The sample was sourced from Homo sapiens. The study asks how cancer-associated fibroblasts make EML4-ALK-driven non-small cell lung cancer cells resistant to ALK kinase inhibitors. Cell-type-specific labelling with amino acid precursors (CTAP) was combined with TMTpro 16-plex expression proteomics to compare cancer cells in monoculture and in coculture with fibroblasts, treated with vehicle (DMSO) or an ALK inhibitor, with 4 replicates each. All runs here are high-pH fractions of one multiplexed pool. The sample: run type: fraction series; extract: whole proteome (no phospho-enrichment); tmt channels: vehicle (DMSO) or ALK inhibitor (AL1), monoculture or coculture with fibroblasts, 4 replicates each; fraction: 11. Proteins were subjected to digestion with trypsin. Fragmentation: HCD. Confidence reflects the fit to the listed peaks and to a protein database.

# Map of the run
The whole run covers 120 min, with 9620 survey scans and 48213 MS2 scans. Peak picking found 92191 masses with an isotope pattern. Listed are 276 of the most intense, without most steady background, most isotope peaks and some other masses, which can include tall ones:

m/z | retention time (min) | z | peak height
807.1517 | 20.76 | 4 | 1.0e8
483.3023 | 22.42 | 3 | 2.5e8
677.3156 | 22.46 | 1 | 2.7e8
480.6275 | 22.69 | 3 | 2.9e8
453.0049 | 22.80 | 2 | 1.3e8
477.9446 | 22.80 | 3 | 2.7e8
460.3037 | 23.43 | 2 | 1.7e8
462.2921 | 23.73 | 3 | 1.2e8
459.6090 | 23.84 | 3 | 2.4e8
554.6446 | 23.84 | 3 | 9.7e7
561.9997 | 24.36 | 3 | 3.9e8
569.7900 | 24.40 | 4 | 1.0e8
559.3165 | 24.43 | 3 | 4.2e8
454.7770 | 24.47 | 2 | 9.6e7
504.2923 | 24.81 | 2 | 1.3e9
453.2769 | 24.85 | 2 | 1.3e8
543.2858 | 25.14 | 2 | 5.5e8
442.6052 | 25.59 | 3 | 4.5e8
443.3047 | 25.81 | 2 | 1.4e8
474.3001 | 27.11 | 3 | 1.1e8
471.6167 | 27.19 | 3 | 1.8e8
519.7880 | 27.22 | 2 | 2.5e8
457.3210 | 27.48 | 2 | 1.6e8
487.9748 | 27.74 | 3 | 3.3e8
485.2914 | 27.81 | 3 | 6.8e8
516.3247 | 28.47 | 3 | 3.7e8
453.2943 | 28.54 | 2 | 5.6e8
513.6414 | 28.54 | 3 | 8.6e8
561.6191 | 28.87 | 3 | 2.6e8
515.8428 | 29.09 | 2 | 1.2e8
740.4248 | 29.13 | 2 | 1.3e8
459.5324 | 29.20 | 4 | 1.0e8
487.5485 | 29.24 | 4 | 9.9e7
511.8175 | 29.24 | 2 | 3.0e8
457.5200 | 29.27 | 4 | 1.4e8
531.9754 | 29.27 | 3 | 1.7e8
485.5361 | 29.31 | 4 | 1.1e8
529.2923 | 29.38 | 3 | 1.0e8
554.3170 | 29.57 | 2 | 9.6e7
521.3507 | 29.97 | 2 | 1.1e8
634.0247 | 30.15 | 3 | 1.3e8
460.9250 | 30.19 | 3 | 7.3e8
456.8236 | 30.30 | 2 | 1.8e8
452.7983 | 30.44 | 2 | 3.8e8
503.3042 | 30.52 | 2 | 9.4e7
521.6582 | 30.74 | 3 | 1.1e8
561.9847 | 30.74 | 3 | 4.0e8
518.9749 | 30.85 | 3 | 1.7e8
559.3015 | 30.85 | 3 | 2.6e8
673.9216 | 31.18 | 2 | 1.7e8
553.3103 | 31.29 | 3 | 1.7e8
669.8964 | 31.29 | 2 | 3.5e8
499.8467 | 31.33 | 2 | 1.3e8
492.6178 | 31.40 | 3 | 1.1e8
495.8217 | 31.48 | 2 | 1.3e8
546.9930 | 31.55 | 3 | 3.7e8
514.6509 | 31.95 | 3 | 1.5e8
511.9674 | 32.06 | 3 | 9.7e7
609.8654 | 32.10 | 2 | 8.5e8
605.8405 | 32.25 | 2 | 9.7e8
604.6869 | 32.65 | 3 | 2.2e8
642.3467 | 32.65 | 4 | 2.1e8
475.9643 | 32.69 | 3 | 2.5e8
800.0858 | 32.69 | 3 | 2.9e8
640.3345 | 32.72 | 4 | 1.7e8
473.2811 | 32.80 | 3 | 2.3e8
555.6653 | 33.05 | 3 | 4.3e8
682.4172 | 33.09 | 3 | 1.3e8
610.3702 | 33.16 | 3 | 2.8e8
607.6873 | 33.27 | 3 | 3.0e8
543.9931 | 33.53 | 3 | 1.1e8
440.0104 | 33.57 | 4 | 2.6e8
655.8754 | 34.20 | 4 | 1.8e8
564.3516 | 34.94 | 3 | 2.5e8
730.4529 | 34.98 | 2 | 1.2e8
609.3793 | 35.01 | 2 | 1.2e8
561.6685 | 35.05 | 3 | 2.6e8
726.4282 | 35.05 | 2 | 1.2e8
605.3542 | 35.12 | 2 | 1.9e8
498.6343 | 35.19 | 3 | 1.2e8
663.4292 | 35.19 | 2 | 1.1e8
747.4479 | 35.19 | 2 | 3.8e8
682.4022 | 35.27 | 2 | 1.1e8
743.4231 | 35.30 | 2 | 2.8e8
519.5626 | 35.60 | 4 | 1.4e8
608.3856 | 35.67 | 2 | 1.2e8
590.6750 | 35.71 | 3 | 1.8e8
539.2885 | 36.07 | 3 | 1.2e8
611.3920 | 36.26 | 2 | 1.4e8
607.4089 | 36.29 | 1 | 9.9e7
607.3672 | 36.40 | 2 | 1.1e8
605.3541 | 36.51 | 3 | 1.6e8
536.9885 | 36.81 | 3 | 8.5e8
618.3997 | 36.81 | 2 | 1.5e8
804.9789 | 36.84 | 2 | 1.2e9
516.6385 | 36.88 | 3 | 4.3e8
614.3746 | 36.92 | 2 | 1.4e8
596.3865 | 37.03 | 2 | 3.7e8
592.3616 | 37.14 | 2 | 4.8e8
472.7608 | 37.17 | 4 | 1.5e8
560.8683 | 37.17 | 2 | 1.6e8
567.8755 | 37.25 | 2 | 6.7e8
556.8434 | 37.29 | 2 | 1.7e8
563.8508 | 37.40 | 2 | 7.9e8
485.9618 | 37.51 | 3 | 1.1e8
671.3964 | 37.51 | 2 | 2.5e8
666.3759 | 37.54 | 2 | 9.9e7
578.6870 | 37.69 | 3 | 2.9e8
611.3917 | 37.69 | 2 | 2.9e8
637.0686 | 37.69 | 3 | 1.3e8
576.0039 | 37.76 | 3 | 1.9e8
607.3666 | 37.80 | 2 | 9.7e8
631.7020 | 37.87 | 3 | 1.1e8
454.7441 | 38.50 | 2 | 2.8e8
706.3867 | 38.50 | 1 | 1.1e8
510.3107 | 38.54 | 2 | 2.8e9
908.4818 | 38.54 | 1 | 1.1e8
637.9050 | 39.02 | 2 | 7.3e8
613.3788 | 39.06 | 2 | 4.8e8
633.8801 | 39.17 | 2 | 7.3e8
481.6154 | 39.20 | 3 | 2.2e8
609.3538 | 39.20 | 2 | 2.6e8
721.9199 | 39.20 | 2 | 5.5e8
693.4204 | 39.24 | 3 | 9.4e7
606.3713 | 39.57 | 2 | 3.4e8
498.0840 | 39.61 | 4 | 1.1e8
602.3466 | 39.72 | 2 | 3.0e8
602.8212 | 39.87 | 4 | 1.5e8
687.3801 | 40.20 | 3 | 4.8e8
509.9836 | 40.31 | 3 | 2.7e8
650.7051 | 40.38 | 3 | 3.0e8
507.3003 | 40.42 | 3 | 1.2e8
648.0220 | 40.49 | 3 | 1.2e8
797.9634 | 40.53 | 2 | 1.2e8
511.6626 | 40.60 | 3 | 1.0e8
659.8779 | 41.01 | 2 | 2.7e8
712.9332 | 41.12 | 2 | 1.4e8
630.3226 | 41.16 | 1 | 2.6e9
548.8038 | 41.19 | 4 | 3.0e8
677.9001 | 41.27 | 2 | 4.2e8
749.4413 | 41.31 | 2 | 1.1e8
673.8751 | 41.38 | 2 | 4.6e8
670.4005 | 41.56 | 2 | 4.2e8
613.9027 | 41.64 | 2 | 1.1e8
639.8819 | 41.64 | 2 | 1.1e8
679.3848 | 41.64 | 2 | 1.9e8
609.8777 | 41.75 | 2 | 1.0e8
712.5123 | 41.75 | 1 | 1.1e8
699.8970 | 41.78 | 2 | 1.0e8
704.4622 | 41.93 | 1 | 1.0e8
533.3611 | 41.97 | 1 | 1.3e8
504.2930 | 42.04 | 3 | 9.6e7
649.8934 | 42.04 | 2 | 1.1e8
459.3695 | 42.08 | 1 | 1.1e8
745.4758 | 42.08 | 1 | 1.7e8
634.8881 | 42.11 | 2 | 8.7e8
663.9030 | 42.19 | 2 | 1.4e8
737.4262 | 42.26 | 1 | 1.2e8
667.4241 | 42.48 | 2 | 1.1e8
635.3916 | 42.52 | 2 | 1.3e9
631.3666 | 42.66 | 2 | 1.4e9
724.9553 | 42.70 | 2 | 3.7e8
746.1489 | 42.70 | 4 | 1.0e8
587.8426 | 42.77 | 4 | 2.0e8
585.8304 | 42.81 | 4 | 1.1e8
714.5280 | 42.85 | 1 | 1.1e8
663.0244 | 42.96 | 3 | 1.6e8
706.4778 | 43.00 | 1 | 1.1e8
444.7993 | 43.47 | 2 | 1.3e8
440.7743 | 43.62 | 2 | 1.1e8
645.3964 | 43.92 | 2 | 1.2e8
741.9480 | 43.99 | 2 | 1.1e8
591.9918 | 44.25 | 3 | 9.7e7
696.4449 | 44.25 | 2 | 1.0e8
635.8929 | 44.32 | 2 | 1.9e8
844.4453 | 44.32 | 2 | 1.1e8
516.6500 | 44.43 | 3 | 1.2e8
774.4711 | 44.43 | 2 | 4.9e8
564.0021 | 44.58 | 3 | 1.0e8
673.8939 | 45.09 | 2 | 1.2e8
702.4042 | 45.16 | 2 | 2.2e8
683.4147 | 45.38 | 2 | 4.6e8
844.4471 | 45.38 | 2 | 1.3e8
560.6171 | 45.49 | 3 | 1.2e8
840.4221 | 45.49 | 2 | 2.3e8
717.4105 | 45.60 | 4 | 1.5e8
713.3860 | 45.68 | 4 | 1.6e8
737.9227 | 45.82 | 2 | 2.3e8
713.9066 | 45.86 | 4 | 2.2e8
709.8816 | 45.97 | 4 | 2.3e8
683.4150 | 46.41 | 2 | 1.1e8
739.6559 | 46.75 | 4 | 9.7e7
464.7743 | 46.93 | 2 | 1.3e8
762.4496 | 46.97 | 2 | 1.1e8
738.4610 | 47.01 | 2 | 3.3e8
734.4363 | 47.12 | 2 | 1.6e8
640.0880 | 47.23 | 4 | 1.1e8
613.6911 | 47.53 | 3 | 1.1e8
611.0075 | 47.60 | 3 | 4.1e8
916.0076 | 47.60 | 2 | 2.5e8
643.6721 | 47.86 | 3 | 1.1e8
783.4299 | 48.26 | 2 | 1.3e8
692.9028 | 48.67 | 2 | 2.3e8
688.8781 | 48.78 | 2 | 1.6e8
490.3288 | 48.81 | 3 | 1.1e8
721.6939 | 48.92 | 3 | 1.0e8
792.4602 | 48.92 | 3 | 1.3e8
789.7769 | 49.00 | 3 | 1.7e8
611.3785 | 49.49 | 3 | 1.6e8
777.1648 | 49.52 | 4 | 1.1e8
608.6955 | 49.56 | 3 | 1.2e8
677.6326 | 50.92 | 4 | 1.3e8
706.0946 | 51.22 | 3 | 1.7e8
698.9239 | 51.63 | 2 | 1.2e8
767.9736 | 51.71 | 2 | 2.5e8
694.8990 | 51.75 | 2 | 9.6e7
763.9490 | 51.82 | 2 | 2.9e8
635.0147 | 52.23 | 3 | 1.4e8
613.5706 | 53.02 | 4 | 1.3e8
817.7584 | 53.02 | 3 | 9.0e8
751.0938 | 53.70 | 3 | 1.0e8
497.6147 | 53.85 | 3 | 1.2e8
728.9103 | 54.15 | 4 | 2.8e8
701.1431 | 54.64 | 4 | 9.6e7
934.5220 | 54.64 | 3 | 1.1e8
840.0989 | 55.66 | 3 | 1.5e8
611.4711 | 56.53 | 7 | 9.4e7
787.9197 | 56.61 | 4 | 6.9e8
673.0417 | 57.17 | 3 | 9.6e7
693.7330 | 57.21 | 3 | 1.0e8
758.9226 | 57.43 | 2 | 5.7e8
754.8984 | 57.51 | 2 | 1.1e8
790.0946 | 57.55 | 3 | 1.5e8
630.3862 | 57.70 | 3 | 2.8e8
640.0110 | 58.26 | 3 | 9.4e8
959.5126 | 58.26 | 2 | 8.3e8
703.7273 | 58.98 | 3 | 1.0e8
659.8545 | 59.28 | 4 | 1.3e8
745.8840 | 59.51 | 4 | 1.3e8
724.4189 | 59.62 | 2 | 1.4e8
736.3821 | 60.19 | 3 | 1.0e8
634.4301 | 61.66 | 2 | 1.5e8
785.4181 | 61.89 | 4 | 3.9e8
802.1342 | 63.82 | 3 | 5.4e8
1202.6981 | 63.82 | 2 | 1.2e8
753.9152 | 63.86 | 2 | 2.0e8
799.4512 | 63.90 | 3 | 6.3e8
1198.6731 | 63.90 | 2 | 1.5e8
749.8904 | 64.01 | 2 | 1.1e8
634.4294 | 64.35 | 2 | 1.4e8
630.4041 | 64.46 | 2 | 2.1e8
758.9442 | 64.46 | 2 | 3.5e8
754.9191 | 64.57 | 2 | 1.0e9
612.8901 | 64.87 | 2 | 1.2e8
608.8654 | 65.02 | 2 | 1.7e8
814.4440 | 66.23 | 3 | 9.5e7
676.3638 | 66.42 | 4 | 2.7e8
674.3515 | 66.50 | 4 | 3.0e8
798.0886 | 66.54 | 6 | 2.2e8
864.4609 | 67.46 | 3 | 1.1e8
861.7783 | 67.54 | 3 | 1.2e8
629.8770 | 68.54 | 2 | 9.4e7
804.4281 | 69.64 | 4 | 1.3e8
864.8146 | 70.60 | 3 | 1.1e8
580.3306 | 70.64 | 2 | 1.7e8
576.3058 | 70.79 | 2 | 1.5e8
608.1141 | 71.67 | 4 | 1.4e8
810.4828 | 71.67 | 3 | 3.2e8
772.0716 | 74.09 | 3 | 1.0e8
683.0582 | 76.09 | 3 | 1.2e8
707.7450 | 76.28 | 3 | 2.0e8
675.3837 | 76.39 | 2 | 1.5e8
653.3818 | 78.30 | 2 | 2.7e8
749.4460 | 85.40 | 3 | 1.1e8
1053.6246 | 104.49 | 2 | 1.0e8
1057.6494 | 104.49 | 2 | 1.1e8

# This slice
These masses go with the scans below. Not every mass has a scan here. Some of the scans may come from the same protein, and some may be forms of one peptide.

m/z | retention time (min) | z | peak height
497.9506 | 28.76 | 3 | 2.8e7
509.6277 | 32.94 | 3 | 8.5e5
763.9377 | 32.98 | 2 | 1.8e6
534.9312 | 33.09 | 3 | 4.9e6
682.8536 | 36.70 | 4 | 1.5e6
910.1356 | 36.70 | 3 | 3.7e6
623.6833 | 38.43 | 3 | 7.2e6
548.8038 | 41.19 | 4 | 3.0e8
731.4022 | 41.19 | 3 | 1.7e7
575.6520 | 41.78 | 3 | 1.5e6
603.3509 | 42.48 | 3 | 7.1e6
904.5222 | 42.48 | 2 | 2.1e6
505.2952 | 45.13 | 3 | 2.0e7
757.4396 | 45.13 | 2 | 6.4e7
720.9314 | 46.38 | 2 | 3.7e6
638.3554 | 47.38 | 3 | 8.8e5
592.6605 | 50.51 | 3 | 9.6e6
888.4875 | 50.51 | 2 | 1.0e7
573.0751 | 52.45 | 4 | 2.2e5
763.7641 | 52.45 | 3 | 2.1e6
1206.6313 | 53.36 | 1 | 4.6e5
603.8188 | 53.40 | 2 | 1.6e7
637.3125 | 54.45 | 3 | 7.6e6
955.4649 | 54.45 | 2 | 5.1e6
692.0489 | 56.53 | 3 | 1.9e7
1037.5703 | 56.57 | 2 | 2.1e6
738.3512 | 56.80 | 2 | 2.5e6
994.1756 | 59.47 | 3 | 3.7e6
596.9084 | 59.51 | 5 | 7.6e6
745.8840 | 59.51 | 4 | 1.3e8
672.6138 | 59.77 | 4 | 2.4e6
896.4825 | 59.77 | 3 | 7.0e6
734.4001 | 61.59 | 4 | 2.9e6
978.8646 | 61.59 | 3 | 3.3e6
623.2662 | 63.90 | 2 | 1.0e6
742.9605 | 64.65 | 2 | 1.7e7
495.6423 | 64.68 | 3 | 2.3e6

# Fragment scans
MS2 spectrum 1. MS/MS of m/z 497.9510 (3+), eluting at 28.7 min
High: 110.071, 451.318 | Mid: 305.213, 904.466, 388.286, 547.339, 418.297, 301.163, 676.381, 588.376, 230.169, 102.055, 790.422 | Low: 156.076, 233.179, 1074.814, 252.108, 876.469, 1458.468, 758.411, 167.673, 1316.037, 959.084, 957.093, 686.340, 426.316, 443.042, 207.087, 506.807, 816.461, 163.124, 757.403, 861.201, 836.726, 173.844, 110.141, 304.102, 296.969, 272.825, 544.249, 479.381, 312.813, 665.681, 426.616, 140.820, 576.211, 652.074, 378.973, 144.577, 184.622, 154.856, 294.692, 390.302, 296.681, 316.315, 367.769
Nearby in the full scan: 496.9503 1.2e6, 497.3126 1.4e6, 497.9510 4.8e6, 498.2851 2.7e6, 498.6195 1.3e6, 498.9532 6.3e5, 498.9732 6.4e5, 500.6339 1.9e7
Peak labels:
mz,ion
102.06,imm E
110.07,imm H
252.11,NH internal
272.83,y4^3
294.69,y2^2
305.21,cleaved tag
390.30,a1
418.30,b1
451.32,y1
547.34,b2
588.38,y2
676.38,b3
790.42,b4
816.46,y4
876.47,a5
904.47,b5
First choice: [+304.2071]-LEENNHK[+304.2071] (99%)

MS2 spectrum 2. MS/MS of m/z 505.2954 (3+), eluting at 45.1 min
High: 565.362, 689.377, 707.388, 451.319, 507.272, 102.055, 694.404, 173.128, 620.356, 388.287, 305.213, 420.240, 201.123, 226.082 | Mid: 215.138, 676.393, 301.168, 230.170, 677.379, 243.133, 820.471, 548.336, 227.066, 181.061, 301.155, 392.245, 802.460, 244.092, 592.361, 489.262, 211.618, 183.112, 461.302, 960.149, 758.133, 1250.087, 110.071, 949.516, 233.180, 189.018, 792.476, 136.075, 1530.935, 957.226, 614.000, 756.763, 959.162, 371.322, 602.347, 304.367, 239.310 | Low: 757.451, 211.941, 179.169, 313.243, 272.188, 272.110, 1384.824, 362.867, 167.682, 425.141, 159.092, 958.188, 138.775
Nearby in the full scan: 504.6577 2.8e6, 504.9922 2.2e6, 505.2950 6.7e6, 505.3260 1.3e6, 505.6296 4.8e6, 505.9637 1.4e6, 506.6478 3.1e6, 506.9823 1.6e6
Peak labels:
mz,ion
102.06,imm E
173.13,SI-28 internal
183.11,SI-18 internal
201.12,SI internal
215.14,IE-28 internal
226.08,EN-18 internal
243.13,IE internal
244.09,EN internal
305.21,cleaved tag
392.25,a1
420.24,b1
451.32,y1
489.26,b2-18
507.27,b2
548.34,y2-17
565.36,y2
592.36,a3
602.35,b3-18
620.36,b3
676.39,y3-18
677.38,y3-17
689.38,b4-18
694.40,y3
707.39,b4
792.48,a5
802.46,b5-18
820.47,b5
949.52,b6
First choice: [+304.2071]-DSISIENK[+304.2071] (99%)

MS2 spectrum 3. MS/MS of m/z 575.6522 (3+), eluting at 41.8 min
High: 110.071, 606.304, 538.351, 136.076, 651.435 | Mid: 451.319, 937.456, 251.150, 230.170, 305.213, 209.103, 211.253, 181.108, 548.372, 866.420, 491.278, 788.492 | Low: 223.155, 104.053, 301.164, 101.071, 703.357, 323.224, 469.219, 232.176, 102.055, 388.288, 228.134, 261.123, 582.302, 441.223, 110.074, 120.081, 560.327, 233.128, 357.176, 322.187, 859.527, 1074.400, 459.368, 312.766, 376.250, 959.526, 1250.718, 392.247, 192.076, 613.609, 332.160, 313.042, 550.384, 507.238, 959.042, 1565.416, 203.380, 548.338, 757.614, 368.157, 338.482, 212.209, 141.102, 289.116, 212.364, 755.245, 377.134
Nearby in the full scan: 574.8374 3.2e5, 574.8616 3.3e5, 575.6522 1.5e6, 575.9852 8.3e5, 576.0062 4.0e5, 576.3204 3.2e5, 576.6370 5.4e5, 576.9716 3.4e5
Peak labels:
mz,ion
110.07,imm H
136.08,imm Y
181.11,AH-28 internal
209.10,AH internal
223.16,HL-28 internal
233.13,PY-28 internal
251.15,HL internal
261.12,PY internal
305.21,cleaved tag
322.19,AHL internal
332.16,PYA internal
376.25,b1
451.32,y1
469.22,PYAH internal
491.28,b2
538.35,y2
560.33,y7^2
582.30,PYAHL internal
606.30,b3
651.44,y3
703.36,b4
788.49,y4
859.53,y5
866.42,b5
937.46,b6
First choice: [+304.2071]-ADDPYAHLSK[+304.2071] (99%)

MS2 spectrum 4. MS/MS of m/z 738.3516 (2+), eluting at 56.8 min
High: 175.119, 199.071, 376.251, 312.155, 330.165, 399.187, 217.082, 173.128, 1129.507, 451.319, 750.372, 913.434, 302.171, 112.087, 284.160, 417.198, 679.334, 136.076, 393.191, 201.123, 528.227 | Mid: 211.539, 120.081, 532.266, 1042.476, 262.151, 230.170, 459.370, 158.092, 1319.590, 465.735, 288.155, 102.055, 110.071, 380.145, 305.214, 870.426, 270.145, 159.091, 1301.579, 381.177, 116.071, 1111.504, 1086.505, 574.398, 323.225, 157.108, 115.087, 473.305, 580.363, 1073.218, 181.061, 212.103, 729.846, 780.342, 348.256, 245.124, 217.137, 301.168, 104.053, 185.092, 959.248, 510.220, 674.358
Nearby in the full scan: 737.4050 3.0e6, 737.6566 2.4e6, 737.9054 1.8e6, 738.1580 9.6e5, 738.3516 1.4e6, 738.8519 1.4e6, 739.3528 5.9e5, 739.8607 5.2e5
Peak labels:
mz,ion
102.06,a1
104.05,imm M
112.09,imm R-17
120.08,imm F
136.08,imm Y
157.11,y1-18
158.09,y1-17
173.13,SL-28 internal
175.12,y1
199.07,b2-18
201.12,SL internal
217.08,b2
245.12,y2-17
262.15,y2
270.15,SLS-18 internal
288.16,SLS internal
302.17,a3
312.16,b3-18
330.17,b3
380.15,SEY internal
393.19,y3
399.19,b4-18
417.20,b4
465.74,y7^2
528.23,b5-18
532.27,y4-17
679.33,y5-17
750.37,y6-17
780.34,b7
913.43,y7-17
1042.48,y8-17
1129.51,y9-17
1301.58,b11
First choice: [+42.0106]-SSLSEYAFRMSR (99%)

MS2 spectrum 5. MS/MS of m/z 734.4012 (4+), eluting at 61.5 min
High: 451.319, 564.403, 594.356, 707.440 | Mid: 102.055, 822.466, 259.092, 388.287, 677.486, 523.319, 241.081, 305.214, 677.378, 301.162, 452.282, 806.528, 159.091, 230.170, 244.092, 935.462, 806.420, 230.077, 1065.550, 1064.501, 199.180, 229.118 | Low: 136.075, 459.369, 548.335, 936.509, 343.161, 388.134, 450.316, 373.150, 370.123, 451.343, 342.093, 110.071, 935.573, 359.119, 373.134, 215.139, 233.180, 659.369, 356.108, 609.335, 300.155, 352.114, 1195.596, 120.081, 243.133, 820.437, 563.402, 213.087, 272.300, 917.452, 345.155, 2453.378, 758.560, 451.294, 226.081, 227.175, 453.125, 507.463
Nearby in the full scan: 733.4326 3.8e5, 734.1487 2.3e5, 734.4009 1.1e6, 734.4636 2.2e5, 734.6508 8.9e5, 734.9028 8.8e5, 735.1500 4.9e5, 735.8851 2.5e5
Peak labels:
mz,ion
102.06,imm E
120.08,imm F
199.18,II-28 internal
215.14,EI-28 internal
226.08,NE-18 internal
227.18,II internal
229.12,LD internal
230.08,DN internal
241.08,EE-18 internal
243.13,EI internal
244.09,NE internal
259.09,EE internal
300.16,ALD internal
305.21,cleaved tag
343.16,LDN internal
359.12,DNE internal
370.12,EEE-18 internal
373.13,NEE internal
388.13,EEE internal
451.32,y1
452.28,b1
523.32,b2
548.34,DK[+304.2071] internal
564.40,y2
594.36,b3
659.37,EDK[+304.2071]-18 internal
677.38,EDK[+304.2071] internal
677.49,y3
707.44,b4
806.42,EEDK[+304.2071] internal
806.53,y4
820.44,K[+304.2071]EEE internal
822.47,b5
935.57,y5
936.51,b6
1065.55,b7
First choice: [+304.2071]-FAALDNEEEDK[+304.2071]EEEIIK[+304.2071] (99%)

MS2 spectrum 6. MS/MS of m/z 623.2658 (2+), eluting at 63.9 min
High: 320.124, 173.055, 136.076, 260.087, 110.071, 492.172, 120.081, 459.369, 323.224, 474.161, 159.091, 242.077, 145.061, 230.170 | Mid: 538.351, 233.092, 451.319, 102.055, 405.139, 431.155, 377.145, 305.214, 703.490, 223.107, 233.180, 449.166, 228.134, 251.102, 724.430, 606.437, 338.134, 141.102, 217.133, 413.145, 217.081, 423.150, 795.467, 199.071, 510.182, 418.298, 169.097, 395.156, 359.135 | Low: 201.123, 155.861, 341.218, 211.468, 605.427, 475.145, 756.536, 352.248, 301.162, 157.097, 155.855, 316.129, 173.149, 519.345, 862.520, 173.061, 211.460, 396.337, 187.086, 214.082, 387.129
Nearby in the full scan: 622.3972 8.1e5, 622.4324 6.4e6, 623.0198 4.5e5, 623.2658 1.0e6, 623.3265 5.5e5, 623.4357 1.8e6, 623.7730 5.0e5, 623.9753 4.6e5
Peak labels: none
First choice: unknown

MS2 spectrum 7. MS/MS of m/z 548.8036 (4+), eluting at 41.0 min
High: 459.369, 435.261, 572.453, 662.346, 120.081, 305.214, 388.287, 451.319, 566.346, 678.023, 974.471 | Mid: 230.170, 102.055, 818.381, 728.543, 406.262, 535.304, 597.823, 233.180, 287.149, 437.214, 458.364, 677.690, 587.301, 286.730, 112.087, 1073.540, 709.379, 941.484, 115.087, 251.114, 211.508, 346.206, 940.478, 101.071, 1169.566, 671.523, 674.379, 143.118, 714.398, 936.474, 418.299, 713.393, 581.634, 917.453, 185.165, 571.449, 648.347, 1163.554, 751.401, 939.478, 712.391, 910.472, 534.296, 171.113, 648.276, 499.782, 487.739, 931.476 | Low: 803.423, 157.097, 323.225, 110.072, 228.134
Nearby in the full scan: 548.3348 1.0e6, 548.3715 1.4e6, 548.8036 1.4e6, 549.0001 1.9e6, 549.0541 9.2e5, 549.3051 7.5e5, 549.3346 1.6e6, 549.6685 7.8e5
Peak labels:
mz,ion
101.07,imm Q
102.06,imm E
112.09,imm R-17
120.08,imm F
305.21,cleaved tag
346.21,b3^2
406.26,b1
435.26,y4^2
451.32,y1
499.78,y5^2
535.30,b2
566.35,y2
597.82,b7^2
662.35,b8^2
674.38,b3-17
751.40,y9^2
803.42,b4-17
931.48,b5-17
First choice: [+304.2071]-TEREQFVEFRDK[+304.2071] (99%)

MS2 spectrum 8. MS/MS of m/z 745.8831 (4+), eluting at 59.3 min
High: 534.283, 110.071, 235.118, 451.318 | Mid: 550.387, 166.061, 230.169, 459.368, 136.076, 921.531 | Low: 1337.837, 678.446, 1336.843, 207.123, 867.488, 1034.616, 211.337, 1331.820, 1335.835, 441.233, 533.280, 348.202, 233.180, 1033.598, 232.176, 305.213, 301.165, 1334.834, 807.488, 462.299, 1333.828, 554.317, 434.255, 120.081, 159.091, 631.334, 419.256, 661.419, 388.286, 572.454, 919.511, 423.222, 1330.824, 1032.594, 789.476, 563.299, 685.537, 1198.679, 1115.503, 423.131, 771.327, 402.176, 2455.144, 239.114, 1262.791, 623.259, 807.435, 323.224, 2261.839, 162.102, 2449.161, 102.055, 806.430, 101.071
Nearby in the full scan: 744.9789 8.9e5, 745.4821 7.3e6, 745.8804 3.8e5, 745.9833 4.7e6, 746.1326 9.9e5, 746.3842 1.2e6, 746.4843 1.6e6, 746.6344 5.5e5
Peak labels:
mz,ion
101.07,imm Q
102.06,imm E
110.07,imm H
120.08,imm F
136.08,imm Y
207.12,PH-28 internal
235.12,PH internal
239.11,TH internal
305.21,cleaved tag
348.20,PHL internal
402.18,THY internal
419.26,b1
423.13,C[+57.0215]DF internal
451.32,y1
534.28,b2
550.39,y2
623.26,PHLC[+57.0215]D internal
631.33,b3
661.42,y3-17
678.45,y3
789.48,y4-18
807.49,y4
921.53,y5
1034.62,y6
First choice: [+304.2071]-NDPHLC[+57.0215]DFIETHYLNEQVK[+304.2071] (99%)

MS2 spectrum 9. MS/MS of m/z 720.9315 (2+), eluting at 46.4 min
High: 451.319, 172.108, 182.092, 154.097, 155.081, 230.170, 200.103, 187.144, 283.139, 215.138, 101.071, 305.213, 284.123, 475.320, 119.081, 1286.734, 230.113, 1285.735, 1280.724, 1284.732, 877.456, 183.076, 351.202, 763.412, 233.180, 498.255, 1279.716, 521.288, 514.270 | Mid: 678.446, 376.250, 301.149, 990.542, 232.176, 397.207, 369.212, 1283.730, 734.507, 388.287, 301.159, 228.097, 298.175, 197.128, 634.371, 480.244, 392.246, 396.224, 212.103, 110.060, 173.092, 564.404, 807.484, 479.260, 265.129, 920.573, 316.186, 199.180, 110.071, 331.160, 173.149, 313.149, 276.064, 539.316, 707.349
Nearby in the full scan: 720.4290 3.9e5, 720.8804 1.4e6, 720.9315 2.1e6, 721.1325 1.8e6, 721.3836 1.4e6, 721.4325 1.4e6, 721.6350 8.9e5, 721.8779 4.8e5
Peak labels:
mz,ion
305.21,cleaved tag
392.25,b1
451.32,y1
521.29,b2
564.40,y2
634.37,b3
678.45,y3
763.41,b4
807.48,y4
877.46,b5
920.57,y5
990.54,b6
First choice: [+304.2071]-SELENIK[+304.2071] (99%)

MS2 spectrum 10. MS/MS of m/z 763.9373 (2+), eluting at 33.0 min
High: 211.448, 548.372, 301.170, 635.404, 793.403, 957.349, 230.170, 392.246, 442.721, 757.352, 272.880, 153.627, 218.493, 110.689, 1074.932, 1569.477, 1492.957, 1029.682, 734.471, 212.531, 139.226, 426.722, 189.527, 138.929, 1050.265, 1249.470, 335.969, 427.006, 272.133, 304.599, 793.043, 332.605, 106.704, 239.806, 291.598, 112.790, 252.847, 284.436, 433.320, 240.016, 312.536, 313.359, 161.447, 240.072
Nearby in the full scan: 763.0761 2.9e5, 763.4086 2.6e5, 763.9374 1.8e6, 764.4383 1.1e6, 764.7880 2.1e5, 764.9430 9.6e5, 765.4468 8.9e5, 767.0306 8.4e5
Peak labels:
mz,ion
392.25,b1
548.37,y2
635.40,y3
734.47,y4
793.40,b5
First choice: [+304.2071]-SQTGDVSPK[+304.2071] (98%)

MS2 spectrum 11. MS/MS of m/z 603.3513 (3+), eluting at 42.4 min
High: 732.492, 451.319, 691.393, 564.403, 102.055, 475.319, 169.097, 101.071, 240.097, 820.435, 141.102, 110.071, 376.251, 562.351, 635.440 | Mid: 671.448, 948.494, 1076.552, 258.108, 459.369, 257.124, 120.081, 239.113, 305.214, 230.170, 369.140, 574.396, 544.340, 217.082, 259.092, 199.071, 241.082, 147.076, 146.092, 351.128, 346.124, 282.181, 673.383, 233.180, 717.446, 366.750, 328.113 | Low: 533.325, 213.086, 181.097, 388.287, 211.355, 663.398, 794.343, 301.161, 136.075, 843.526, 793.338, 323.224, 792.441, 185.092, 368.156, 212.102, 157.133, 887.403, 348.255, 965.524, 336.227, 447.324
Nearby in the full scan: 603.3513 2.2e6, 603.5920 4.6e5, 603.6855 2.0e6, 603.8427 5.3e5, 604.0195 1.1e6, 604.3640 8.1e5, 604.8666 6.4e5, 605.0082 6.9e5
Peak labels:
mz,ion
101.07,imm Q
102.06,imm E
141.10,PA-28 internal
169.10,PA internal
199.07,SE-18 internal
217.08,SE internal
240.10,EQ-18 internal
241.08,EE-18 internal
257.12,QQ internal
258.11,EQ internal
259.09,EE internal
282.18,PAL internal
305.21,cleaved tag
328.11,SEE-18 internal
346.12,SEE internal
348.26,a1
366.75,y4^2
376.25,b1
447.32,a2
451.32,y1
475.32,b2
544.34,b3-18
562.35,b3
564.40,y2
635.44,y3
663.40,a4
673.38,b4-18
691.39,b4
732.49,y4
792.44,a5
820.44,b5
843.53,y5-17
948.49,b6
1076.55,b7
First choice: [+304.2071]-AVSEEQQPALK[+304.2071] (99%)

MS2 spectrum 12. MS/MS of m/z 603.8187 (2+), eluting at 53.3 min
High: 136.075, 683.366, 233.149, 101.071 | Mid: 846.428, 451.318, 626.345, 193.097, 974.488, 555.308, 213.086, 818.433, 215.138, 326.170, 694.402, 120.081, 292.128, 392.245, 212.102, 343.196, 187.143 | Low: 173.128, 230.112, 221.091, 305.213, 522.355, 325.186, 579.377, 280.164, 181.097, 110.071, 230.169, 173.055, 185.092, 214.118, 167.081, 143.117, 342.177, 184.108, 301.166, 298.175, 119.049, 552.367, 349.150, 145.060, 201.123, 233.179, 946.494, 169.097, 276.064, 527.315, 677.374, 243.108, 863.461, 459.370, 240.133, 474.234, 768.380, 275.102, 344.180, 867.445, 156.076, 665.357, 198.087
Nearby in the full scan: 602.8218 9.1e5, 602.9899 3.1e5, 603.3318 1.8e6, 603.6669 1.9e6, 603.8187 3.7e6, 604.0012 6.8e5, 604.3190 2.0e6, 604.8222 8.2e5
Peak labels:
mz,ion
101.07,imm Q
136.08,imm Y
193.10,GY-28 internal
212.10,QT-18 internal
215.14,y2-18
221.09,GY internal
230.11,QT internal
233.15,y2
292.13,YQ internal
305.21,cleaved tag
343.20,y3-18
344.18,y3-17
349.15,GYQ internal
392.25,b1
527.32,a2
555.31,b2
626.35,b3
665.36,b4-18
683.37,b4
818.43,a5
846.43,b5
946.49,a6
974.49,b6
First choice: [+304.2071]-SYAGYQTL (99%)

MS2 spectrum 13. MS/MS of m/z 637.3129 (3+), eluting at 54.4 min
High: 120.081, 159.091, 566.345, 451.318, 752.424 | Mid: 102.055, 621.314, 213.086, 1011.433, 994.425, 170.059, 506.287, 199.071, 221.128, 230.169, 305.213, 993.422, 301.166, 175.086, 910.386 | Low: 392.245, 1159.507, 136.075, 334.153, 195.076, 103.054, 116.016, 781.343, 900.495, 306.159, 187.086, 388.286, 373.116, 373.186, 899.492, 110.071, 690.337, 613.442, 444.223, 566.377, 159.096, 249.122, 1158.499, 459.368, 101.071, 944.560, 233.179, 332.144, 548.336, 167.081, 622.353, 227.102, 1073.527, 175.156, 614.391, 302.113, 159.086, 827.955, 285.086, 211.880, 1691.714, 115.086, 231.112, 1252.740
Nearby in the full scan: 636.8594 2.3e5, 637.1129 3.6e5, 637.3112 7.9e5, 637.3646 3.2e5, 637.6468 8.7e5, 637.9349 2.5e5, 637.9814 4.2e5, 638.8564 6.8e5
Peak labels:
mz,ion
102.06,imm E
120.08,imm F
159.09,imm W
221.13,TF-28 internal
231.11,TF-18 internal
249.12,TF internal
302.11,WD internal
305.21,cleaved tag
306.16,FW-28 internal
334.15,FW internal
392.25,b1
451.32,y1
506.29,b2
548.34,y2-18
566.35,y2
621.31,b3
752.42,y3
781.34,b4
899.49,y4
900.50,y4+i
910.39,b5
993.42,b6-18
1011.43,b6
1158.50,b7
First choice: [+304.2071]-SNDC[+57.0215]ETFWDK[+304.2071] (99%)

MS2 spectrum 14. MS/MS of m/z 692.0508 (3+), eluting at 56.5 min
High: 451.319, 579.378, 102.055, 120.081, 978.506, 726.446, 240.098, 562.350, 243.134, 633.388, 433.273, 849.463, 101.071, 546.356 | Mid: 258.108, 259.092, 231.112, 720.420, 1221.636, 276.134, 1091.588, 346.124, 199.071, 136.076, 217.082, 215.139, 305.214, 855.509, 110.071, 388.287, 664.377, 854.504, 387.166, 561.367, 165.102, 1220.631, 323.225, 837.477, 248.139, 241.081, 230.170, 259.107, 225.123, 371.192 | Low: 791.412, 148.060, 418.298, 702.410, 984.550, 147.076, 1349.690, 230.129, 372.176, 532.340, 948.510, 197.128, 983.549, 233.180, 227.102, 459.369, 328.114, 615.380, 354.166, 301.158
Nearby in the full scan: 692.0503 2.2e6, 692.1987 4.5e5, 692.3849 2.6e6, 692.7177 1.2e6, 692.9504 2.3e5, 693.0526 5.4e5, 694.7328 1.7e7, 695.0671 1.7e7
Peak labels:
mz,ion
101.07,imm Q
102.06,imm E
120.08,imm F
199.07,SE-18 internal
215.14,EL-28 internal
217.08,SE internal
225.12,EL-18 internal
240.10,EQ-18 internal
241.08,EE-18 internal
243.13,EL internal
248.14,QF-28 internal
258.11,EQ internal
259.09,EE internal
276.13,QF internal
305.21,cleaved tag
328.11,SEE-18 internal
346.12,SEE internal
354.17,EEL-18 internal
371.19,LEQ internal
372.18,EEL internal
433.27,b1
451.32,y1
546.36,b2
561.37,y2-18
562.35,y2-17
579.38,y2
615.38,b3-18
633.39,b3
702.41,b4-18
720.42,b4
726.45,y3
837.48,y4-17
849.46,b5
854.50,y4
978.51,b6
983.55,y5
984.55,y5+i
1091.59,b7
1220.63,b8
First choice: [+304.2071]-QLSSEELEQFQK[+304.2071] (99%)

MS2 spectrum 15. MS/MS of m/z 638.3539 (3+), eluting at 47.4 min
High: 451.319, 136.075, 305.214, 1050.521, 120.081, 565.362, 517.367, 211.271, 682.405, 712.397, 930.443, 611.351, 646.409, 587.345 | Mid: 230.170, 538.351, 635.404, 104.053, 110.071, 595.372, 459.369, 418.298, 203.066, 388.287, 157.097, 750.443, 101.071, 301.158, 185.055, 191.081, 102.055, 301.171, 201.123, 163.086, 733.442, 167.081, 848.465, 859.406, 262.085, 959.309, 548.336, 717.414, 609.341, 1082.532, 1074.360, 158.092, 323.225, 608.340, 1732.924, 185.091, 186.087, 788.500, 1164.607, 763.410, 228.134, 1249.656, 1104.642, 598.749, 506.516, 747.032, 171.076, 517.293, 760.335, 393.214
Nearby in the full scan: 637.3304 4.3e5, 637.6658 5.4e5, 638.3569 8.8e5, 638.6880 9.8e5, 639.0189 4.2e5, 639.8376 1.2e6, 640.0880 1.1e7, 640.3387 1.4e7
Peak labels:
mz,ion
102.06,imm E
305.21,cleaved tag
418.30,b1
451.32,y1
517.37,b2
548.34,y2-17
565.36,y2
646.41,b3
733.44,b4
750.44,y4
848.47,b5
1050.52,b7
First choice: [+304.2071]-LVESDSDINANK[+304.2071] (99%)

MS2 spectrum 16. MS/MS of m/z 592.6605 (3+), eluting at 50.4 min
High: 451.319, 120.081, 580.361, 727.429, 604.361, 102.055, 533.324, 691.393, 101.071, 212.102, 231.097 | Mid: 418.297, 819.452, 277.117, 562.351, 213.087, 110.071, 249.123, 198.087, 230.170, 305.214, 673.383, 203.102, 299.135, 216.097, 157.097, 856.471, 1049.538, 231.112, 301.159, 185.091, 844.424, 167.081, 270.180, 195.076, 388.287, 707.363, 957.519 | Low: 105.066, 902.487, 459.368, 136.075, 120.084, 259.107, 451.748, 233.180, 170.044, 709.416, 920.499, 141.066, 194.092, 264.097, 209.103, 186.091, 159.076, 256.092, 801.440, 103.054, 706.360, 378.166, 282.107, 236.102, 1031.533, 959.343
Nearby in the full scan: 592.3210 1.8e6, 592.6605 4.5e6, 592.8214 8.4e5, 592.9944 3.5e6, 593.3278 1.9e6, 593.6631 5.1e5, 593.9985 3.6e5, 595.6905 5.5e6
Peak labels:
mz,ion
101.07,imm Q
102.06,imm E
120.08,imm F
141.07,AS-18 internal
159.08,AS internal
198.09,SQ-18 internal
203.10,TE-28 internal
213.09,TE-18 internal
216.10,SQ internal
231.10,TE internal
249.12,EF-28 internal
259.11,EF-18 internal
277.12,EF internal
305.21,cleaved tag
378.17,TEF internal
418.30,b1
451.32,y1
533.32,b2
562.35,y2-18
580.36,y2
604.36,b3
673.38,b4-18
691.39,b4
709.42,y3-18
727.43,y3
801.44,b5-18
819.45,b5
856.47,y4
902.49,b6-18
920.50,b6
957.52,y5
1031.53,b7-18
1049.54,b7
First choice: [+304.2071]-IDASQTEFEK[+304.2071] (99%)

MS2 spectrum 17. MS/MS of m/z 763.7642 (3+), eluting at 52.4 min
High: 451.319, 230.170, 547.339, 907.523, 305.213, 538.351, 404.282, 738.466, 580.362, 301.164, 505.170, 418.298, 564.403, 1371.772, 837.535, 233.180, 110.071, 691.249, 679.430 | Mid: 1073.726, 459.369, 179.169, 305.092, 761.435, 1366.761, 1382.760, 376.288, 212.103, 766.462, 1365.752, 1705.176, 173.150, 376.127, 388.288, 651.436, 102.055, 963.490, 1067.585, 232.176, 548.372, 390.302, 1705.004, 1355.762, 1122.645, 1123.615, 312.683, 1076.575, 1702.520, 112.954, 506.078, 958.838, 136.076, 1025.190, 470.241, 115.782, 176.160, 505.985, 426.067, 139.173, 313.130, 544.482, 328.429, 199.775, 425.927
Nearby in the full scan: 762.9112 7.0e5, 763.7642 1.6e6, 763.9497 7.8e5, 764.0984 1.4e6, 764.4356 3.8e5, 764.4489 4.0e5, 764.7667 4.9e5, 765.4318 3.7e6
Peak labels:
mz,ion
102.06,imm E
305.21,cleaved tag
390.30,a1
418.30,b1
451.32,y1
547.34,b2
580.36,y2
679.43,y3
907.52,y5
1123.62,b7-17
1382.76,b9
First choice: [+304.2071]-IEPREPNLEPMVEK[+304.2071] (85%)
Looks chimeric with: [+304.2071]-VLEDSDLK[+304.2071] [z=2] - y2 564.40, b4 761.44, y4 766.46, b6 963.49, b7 1076.58

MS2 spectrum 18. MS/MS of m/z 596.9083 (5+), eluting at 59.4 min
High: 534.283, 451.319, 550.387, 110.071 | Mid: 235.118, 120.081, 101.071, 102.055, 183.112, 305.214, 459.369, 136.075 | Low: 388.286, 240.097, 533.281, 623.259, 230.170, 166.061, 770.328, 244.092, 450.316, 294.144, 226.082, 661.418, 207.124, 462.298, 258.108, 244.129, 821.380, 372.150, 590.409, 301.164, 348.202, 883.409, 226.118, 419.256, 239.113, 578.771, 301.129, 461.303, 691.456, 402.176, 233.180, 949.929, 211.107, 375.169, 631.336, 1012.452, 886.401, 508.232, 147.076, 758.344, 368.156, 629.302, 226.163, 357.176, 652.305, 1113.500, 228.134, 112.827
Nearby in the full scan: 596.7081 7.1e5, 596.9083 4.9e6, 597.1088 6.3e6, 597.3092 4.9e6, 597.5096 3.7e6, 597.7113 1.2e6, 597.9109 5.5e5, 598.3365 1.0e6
Same neutral mass as scan 8, at another charge and at about the same time. Shared peaks include that scan's b1, b2, b3, y1 and y2.
Peak labels:
mz,ion
101.07,imm Q
102.06,imm E
110.07,imm H
120.08,imm F
136.08,imm Y
207.12,PH-28 internal
226.08,NE-18 internal
226.16,y1^2
228.13,LN internal
235.12,PH internal
239.11,TH internal
240.10,EQ-18 internal
244.09,NE internal
258.11,EQ internal
301.13,HY internal
305.21,cleaved tag
348.20,PHL internal
357.18,LNE internal
368.16,ETH internal
372.15,NEQ internal
402.18,THY internal
419.26,b1
451.32,y1
508.23,PHLC[+57.0215] internal
534.28,b2
550.39,y2
578.77,b7^2
623.26,PHLC[+57.0215]D internal
631.34,b3
652.31,b8^2
661.42,y3-17
770.33,PHLC[+57.0215]DF internal
883.41,b12-18^2
First choice: [+304.2071]-NDPHLC[+57.0215]DFIETHYLNEQVK[+304.2071] (90%)

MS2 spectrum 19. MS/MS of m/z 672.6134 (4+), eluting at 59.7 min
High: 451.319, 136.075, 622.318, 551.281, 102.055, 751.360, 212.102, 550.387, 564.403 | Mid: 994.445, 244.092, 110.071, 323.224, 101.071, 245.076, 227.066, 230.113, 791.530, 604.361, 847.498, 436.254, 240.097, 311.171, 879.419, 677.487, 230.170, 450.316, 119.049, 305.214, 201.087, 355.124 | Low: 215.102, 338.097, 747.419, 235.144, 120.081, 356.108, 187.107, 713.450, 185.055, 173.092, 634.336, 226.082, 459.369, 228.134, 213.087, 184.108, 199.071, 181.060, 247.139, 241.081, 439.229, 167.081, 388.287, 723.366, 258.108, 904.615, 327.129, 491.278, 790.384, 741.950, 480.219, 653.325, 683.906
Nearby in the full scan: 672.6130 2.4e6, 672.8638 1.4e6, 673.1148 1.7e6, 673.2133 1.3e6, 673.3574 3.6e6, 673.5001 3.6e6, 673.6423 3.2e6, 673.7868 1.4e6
Peak labels:
mz,ion
101.07,imm Q
102.06,imm E
110.07,imm H
173.09,AE-28 internal
184.11,PN-28 internal
187.11,VD-28 internal
201.09,AE internal
212.10,PN internal
213.09,DP internal
215.10,VD internal
228.13,VQ internal
230.11,EQ-28 internal
240.10,EQ-18 internal
244.09,QD internal
258.11,EQ internal
305.21,cleaved tag
311.17,PNV internal
327.13,DPN internal
436.25,b1
439.23,PNVQ internal
451.32,y1
480.22,QVDH internal
551.28,b2
564.40,y2
622.32,b3
653.33,PNVQVD internal
677.49,y3
683.91,y9-17^2
723.37,a4
741.95,y10^2
751.36,b4
791.53,y4
847.50,y12^2
879.42,b5
904.62,y5
994.45,b6
First choice: [+304.2071]-MDAEQDPNVQVDHLNLLK[+304.2071] (99%)

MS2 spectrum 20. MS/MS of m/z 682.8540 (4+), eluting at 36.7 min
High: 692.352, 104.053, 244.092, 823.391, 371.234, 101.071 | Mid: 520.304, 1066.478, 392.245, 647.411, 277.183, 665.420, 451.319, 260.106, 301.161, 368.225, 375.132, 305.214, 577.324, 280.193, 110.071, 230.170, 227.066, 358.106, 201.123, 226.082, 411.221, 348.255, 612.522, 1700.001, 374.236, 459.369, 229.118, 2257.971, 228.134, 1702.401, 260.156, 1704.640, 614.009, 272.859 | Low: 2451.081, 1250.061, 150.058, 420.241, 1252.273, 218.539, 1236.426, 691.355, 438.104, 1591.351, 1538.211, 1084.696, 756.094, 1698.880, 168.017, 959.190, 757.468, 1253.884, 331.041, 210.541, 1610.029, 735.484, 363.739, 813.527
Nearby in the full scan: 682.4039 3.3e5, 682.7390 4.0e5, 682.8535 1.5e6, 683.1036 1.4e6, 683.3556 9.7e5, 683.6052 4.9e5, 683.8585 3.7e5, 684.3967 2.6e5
Peak labels:
mz,ion
101.07,imm Q
104.05,imm M
201.12,VT internal
228.13,LN internal
229.12,DL internal
244.09,QD internal
260.11,MQ internal
305.21,cleaved tag
375.13,DMQ internal
392.25,b1
451.32,y1
520.30,b2
577.32,b3
692.35,b4
735.48,y3
823.39,b5
1066.48,b7
First choice: [+304.2071]-SQGDMQDLNGNNQSVTRQK[+304.2071] (90%)

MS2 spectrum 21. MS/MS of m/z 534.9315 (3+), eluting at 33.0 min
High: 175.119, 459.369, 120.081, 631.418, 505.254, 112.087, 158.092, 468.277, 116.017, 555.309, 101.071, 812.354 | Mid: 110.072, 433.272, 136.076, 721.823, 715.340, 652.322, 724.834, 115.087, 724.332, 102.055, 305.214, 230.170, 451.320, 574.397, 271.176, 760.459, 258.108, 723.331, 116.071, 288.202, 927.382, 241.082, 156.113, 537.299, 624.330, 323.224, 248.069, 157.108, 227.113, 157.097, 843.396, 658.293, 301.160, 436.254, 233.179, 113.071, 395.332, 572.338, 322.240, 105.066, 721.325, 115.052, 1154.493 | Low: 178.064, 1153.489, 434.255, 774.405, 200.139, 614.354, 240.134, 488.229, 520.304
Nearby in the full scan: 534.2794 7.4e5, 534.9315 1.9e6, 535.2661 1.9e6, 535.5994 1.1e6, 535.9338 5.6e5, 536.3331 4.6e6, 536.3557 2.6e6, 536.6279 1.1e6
Peak labels:
mz,ion
101.07,imm Q
112.09,imm R-17
120.08,imm F
157.11,y1-18
158.09,y1-17
175.12,y1
271.18,y2-17
288.20,y2
305.21,cleaved tag
433.27,b1
488.23,y4-17
505.25,y4
520.30,b2
652.32,y5
658.29,b8^2
774.41,b4-17
812.35,y6
927.38,y7
1153.49,y9-17
1154.49,y9-17+i
First choice: [+304.2071]-QSRDC[+57.0215]FGC[+57.0215]LR (99%)

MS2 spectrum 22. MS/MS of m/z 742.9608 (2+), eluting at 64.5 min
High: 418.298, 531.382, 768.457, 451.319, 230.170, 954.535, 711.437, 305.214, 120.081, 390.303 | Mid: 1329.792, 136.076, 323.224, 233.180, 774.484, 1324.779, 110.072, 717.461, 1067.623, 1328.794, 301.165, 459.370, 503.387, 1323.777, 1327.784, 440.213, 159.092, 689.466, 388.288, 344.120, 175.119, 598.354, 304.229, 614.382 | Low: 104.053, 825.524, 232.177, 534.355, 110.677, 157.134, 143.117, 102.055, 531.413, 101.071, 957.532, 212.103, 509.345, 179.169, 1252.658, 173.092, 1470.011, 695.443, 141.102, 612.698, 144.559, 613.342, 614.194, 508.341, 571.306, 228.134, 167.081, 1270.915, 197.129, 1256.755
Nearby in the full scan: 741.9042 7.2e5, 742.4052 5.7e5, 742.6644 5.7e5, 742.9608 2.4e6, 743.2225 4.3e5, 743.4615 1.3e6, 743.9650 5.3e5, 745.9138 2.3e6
Peak labels:
mz,ion
136.08,imm Y
159.09,imm W
305.21,cleaved tag
390.30,a1
418.30,b1
451.32,y1
503.39,a2
531.38,b2
614.38,y2
689.47,a3
711.44,y3
717.46,b3
768.46,y4
774.48,b4
954.54,y5
1067.62,y6
First choice: [+304.2071]-LIWGPYK[+304.2071] (99%)

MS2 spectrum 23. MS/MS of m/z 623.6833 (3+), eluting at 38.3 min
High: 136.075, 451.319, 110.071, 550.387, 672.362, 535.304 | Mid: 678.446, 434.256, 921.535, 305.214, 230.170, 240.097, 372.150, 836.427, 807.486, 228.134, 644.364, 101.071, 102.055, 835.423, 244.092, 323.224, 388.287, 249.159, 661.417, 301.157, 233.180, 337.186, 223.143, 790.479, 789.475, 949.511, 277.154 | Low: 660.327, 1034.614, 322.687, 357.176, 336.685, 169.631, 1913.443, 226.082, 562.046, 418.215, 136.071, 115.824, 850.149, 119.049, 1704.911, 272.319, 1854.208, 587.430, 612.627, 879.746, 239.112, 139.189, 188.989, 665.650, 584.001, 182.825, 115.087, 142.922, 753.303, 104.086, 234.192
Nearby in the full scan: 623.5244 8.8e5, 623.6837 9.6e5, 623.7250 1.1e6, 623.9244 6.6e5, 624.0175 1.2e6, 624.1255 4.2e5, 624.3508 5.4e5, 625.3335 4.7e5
Relative to scan 8, this peptide measures about 1111.48 Da lighter. The peaks in common include that scan's y1, y2, y3, y4, y5 and y6.
Peak labels:
mz,ion
101.07,imm Q
102.06,imm E
110.07,imm H
136.08,imm Y
226.08,NE-18 internal
228.13,LN internal
239.11,TH internal
244.09,NE internal
249.16,YL-28 internal
277.15,YL internal
305.21,cleaved tag
336.69,b3^2
357.18,LNE internal
372.15,NEQ internal
418.22,b4^2
434.26,b1
451.32,y1
535.30,b2
550.39,y2
644.36,a3
660.33,b8^2
661.42,y3-17
672.36,b3
678.45,y3
789.48,y4-18
790.48,y4-18+i
807.49,y4
835.42,b4
921.54,y5
1034.61,y6
First choice: [+304.2071]-ETHYLNEQVK[+304.2071] (99%)

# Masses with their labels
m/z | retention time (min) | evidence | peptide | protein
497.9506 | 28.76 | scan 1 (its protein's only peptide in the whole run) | [+304.2071]-LEENNHK[+304.2071] | ALCAM (rests on one peptide)
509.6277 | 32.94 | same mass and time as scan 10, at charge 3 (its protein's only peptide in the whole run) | [+304.2071]-SQTGDVSPK[+304.2071] | ASAP1 (rests on one peptide)
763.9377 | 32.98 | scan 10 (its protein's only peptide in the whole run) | [+304.2071]-SQTGDVSPK[+304.2071] | ASAP1 (rests on one peptide)
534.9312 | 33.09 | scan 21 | [+304.2071]-QSRDC[+57.0215]FGC[+57.0215]LR | BANF1
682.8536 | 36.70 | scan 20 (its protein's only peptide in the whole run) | [+304.2071]-SQGDMQDLNGNNQSVTRQK[+304.2071] | STAT3 (rests on one peptide)
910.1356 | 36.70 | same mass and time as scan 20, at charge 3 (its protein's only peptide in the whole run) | [+304.2071]-SQGDMQDLNGNNQSVTRQK[+304.2071] | STAT3 (rests on one peptide)
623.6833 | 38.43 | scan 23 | [+304.2071]-ETHYLNEQVK[+304.2071] | FTH1
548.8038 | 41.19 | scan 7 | [+304.2071]-TEREQFVEFRDK[+304.2071] | CALU
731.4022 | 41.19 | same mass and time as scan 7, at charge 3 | [+304.2071]-TEREQFVEFRDK[+304.2071] | CALU
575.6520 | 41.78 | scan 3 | [+304.2071]-ADDPYAHLSK[+304.2071] | ABCF1
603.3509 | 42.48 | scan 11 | [+304.2071]-AVSEEQQPALK[+304.2071] | ABCF1
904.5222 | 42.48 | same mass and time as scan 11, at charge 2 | [+304.2071]-AVSEEQQPALK[+304.2071] | ABCF1
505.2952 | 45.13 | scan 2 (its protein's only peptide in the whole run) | [+304.2071]-DSISIENK[+304.2071] | FKBP9 (rests on one peptide)
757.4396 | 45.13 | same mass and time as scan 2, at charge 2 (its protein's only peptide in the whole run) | [+304.2071]-DSISIENK[+304.2071] | FKBP9 (rests on one peptide)
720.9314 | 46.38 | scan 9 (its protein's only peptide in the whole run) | [+304.2071]-SELENIK[+304.2071] | SGPL1 (rests on one peptide)
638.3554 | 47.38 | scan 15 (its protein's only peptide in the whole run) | [+304.2071]-LVESDSDINANK[+304.2071] | NAV1 (rests on one peptide)
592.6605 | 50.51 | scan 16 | [+304.2071]-IDASQTEFEK[+304.2071] | SEC31A
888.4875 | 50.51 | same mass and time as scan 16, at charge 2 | [+304.2071]-IDASQTEFEK[+304.2071] | SEC31A
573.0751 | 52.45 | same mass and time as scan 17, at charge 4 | [+304.2071]-IEPREPNLEPMVEK[+304.2071] | PRRC2C
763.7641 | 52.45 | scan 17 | [+304.2071]-IEPREPNLEPMVEK[+304.2071] | PRRC2C
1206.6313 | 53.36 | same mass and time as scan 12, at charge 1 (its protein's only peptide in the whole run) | [+304.2071]-SYAGYQTL | LAMP2 (rests on one peptide)
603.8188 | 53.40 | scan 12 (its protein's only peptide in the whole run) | [+304.2071]-SYAGYQTL | LAMP2 (rests on one peptide)
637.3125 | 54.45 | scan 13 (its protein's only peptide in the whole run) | [+304.2071]-SNDC[+57.0215]ETFWDK[+304.2071] | MRC2 (rests on one peptide)
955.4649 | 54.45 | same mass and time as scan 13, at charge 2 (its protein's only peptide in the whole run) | [+304.2071]-SNDC[+57.0215]ETFWDK[+304.2071] | MRC2 (rests on one peptide)
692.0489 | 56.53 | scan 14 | [+304.2071]-QLSSEELEQFQK[+304.2071] | IARS1
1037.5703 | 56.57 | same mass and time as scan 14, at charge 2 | [+304.2071]-QLSSEELEQFQK[+304.2071] | IARS1
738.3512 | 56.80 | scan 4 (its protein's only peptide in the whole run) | [+42.0106]-SSLSEYAFRMSR | MRPS33 (rests on one peptide)
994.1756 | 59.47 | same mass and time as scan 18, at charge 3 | [+304.2071]-NDPHLC[+57.0215]DFIETHYLNEQVK[+304.2071] | FTH1
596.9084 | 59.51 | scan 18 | [+304.2071]-NDPHLC[+57.0215]DFIETHYLNEQVK[+304.2071] | FTH1
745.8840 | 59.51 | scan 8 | [+304.2071]-NDPHLC[+57.0215]DFIETHYLNEQVK[+304.2071] | FTH1
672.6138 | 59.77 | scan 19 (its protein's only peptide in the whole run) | [+304.2071]-MDAEQDPNVQVDHLNLLK[+304.2071] | NUCB1 (rests on one peptide)
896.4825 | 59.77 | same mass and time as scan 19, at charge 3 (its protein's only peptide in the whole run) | [+304.2071]-MDAEQDPNVQVDHLNLLK[+304.2071] | NUCB1 (rests on one peptide)
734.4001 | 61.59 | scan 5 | [+304.2071]-FAALDNEEEDK[+304.2071]EEEIIK[+304.2071] | ABCF1
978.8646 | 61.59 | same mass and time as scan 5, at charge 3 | [+304.2071]-FAALDNEEEDK[+304.2071]EEEIIK[+304.2071] | ABCF1
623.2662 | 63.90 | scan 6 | not assigned | -
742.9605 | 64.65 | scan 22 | [+304.2071]-LIWGPYK[+304.2071] | SEC31A
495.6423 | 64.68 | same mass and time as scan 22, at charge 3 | [+304.2071]-LIWGPYK[+304.2071] | SEC31A

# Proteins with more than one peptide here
- Scans 3, 5 and 11: 3 peptides of ATP-binding cassette sub-family F member 1 (ABCF1, Q8NE71). These scans cover residues 164-174, 193-209 and 246-255 of its 845 residues.
- Scans 8, 18 and 23: 2 peptides of Ferritin heavy chain (FTH1, P02794). These scans cover residues 126-144 of its 183 residues.
- Scans 16 and 22: 2 peptides of Protein transport protein Sec31A (SEC31A, O94979). These scans cover residues 72-78 and 462-471 of its 1220 residues.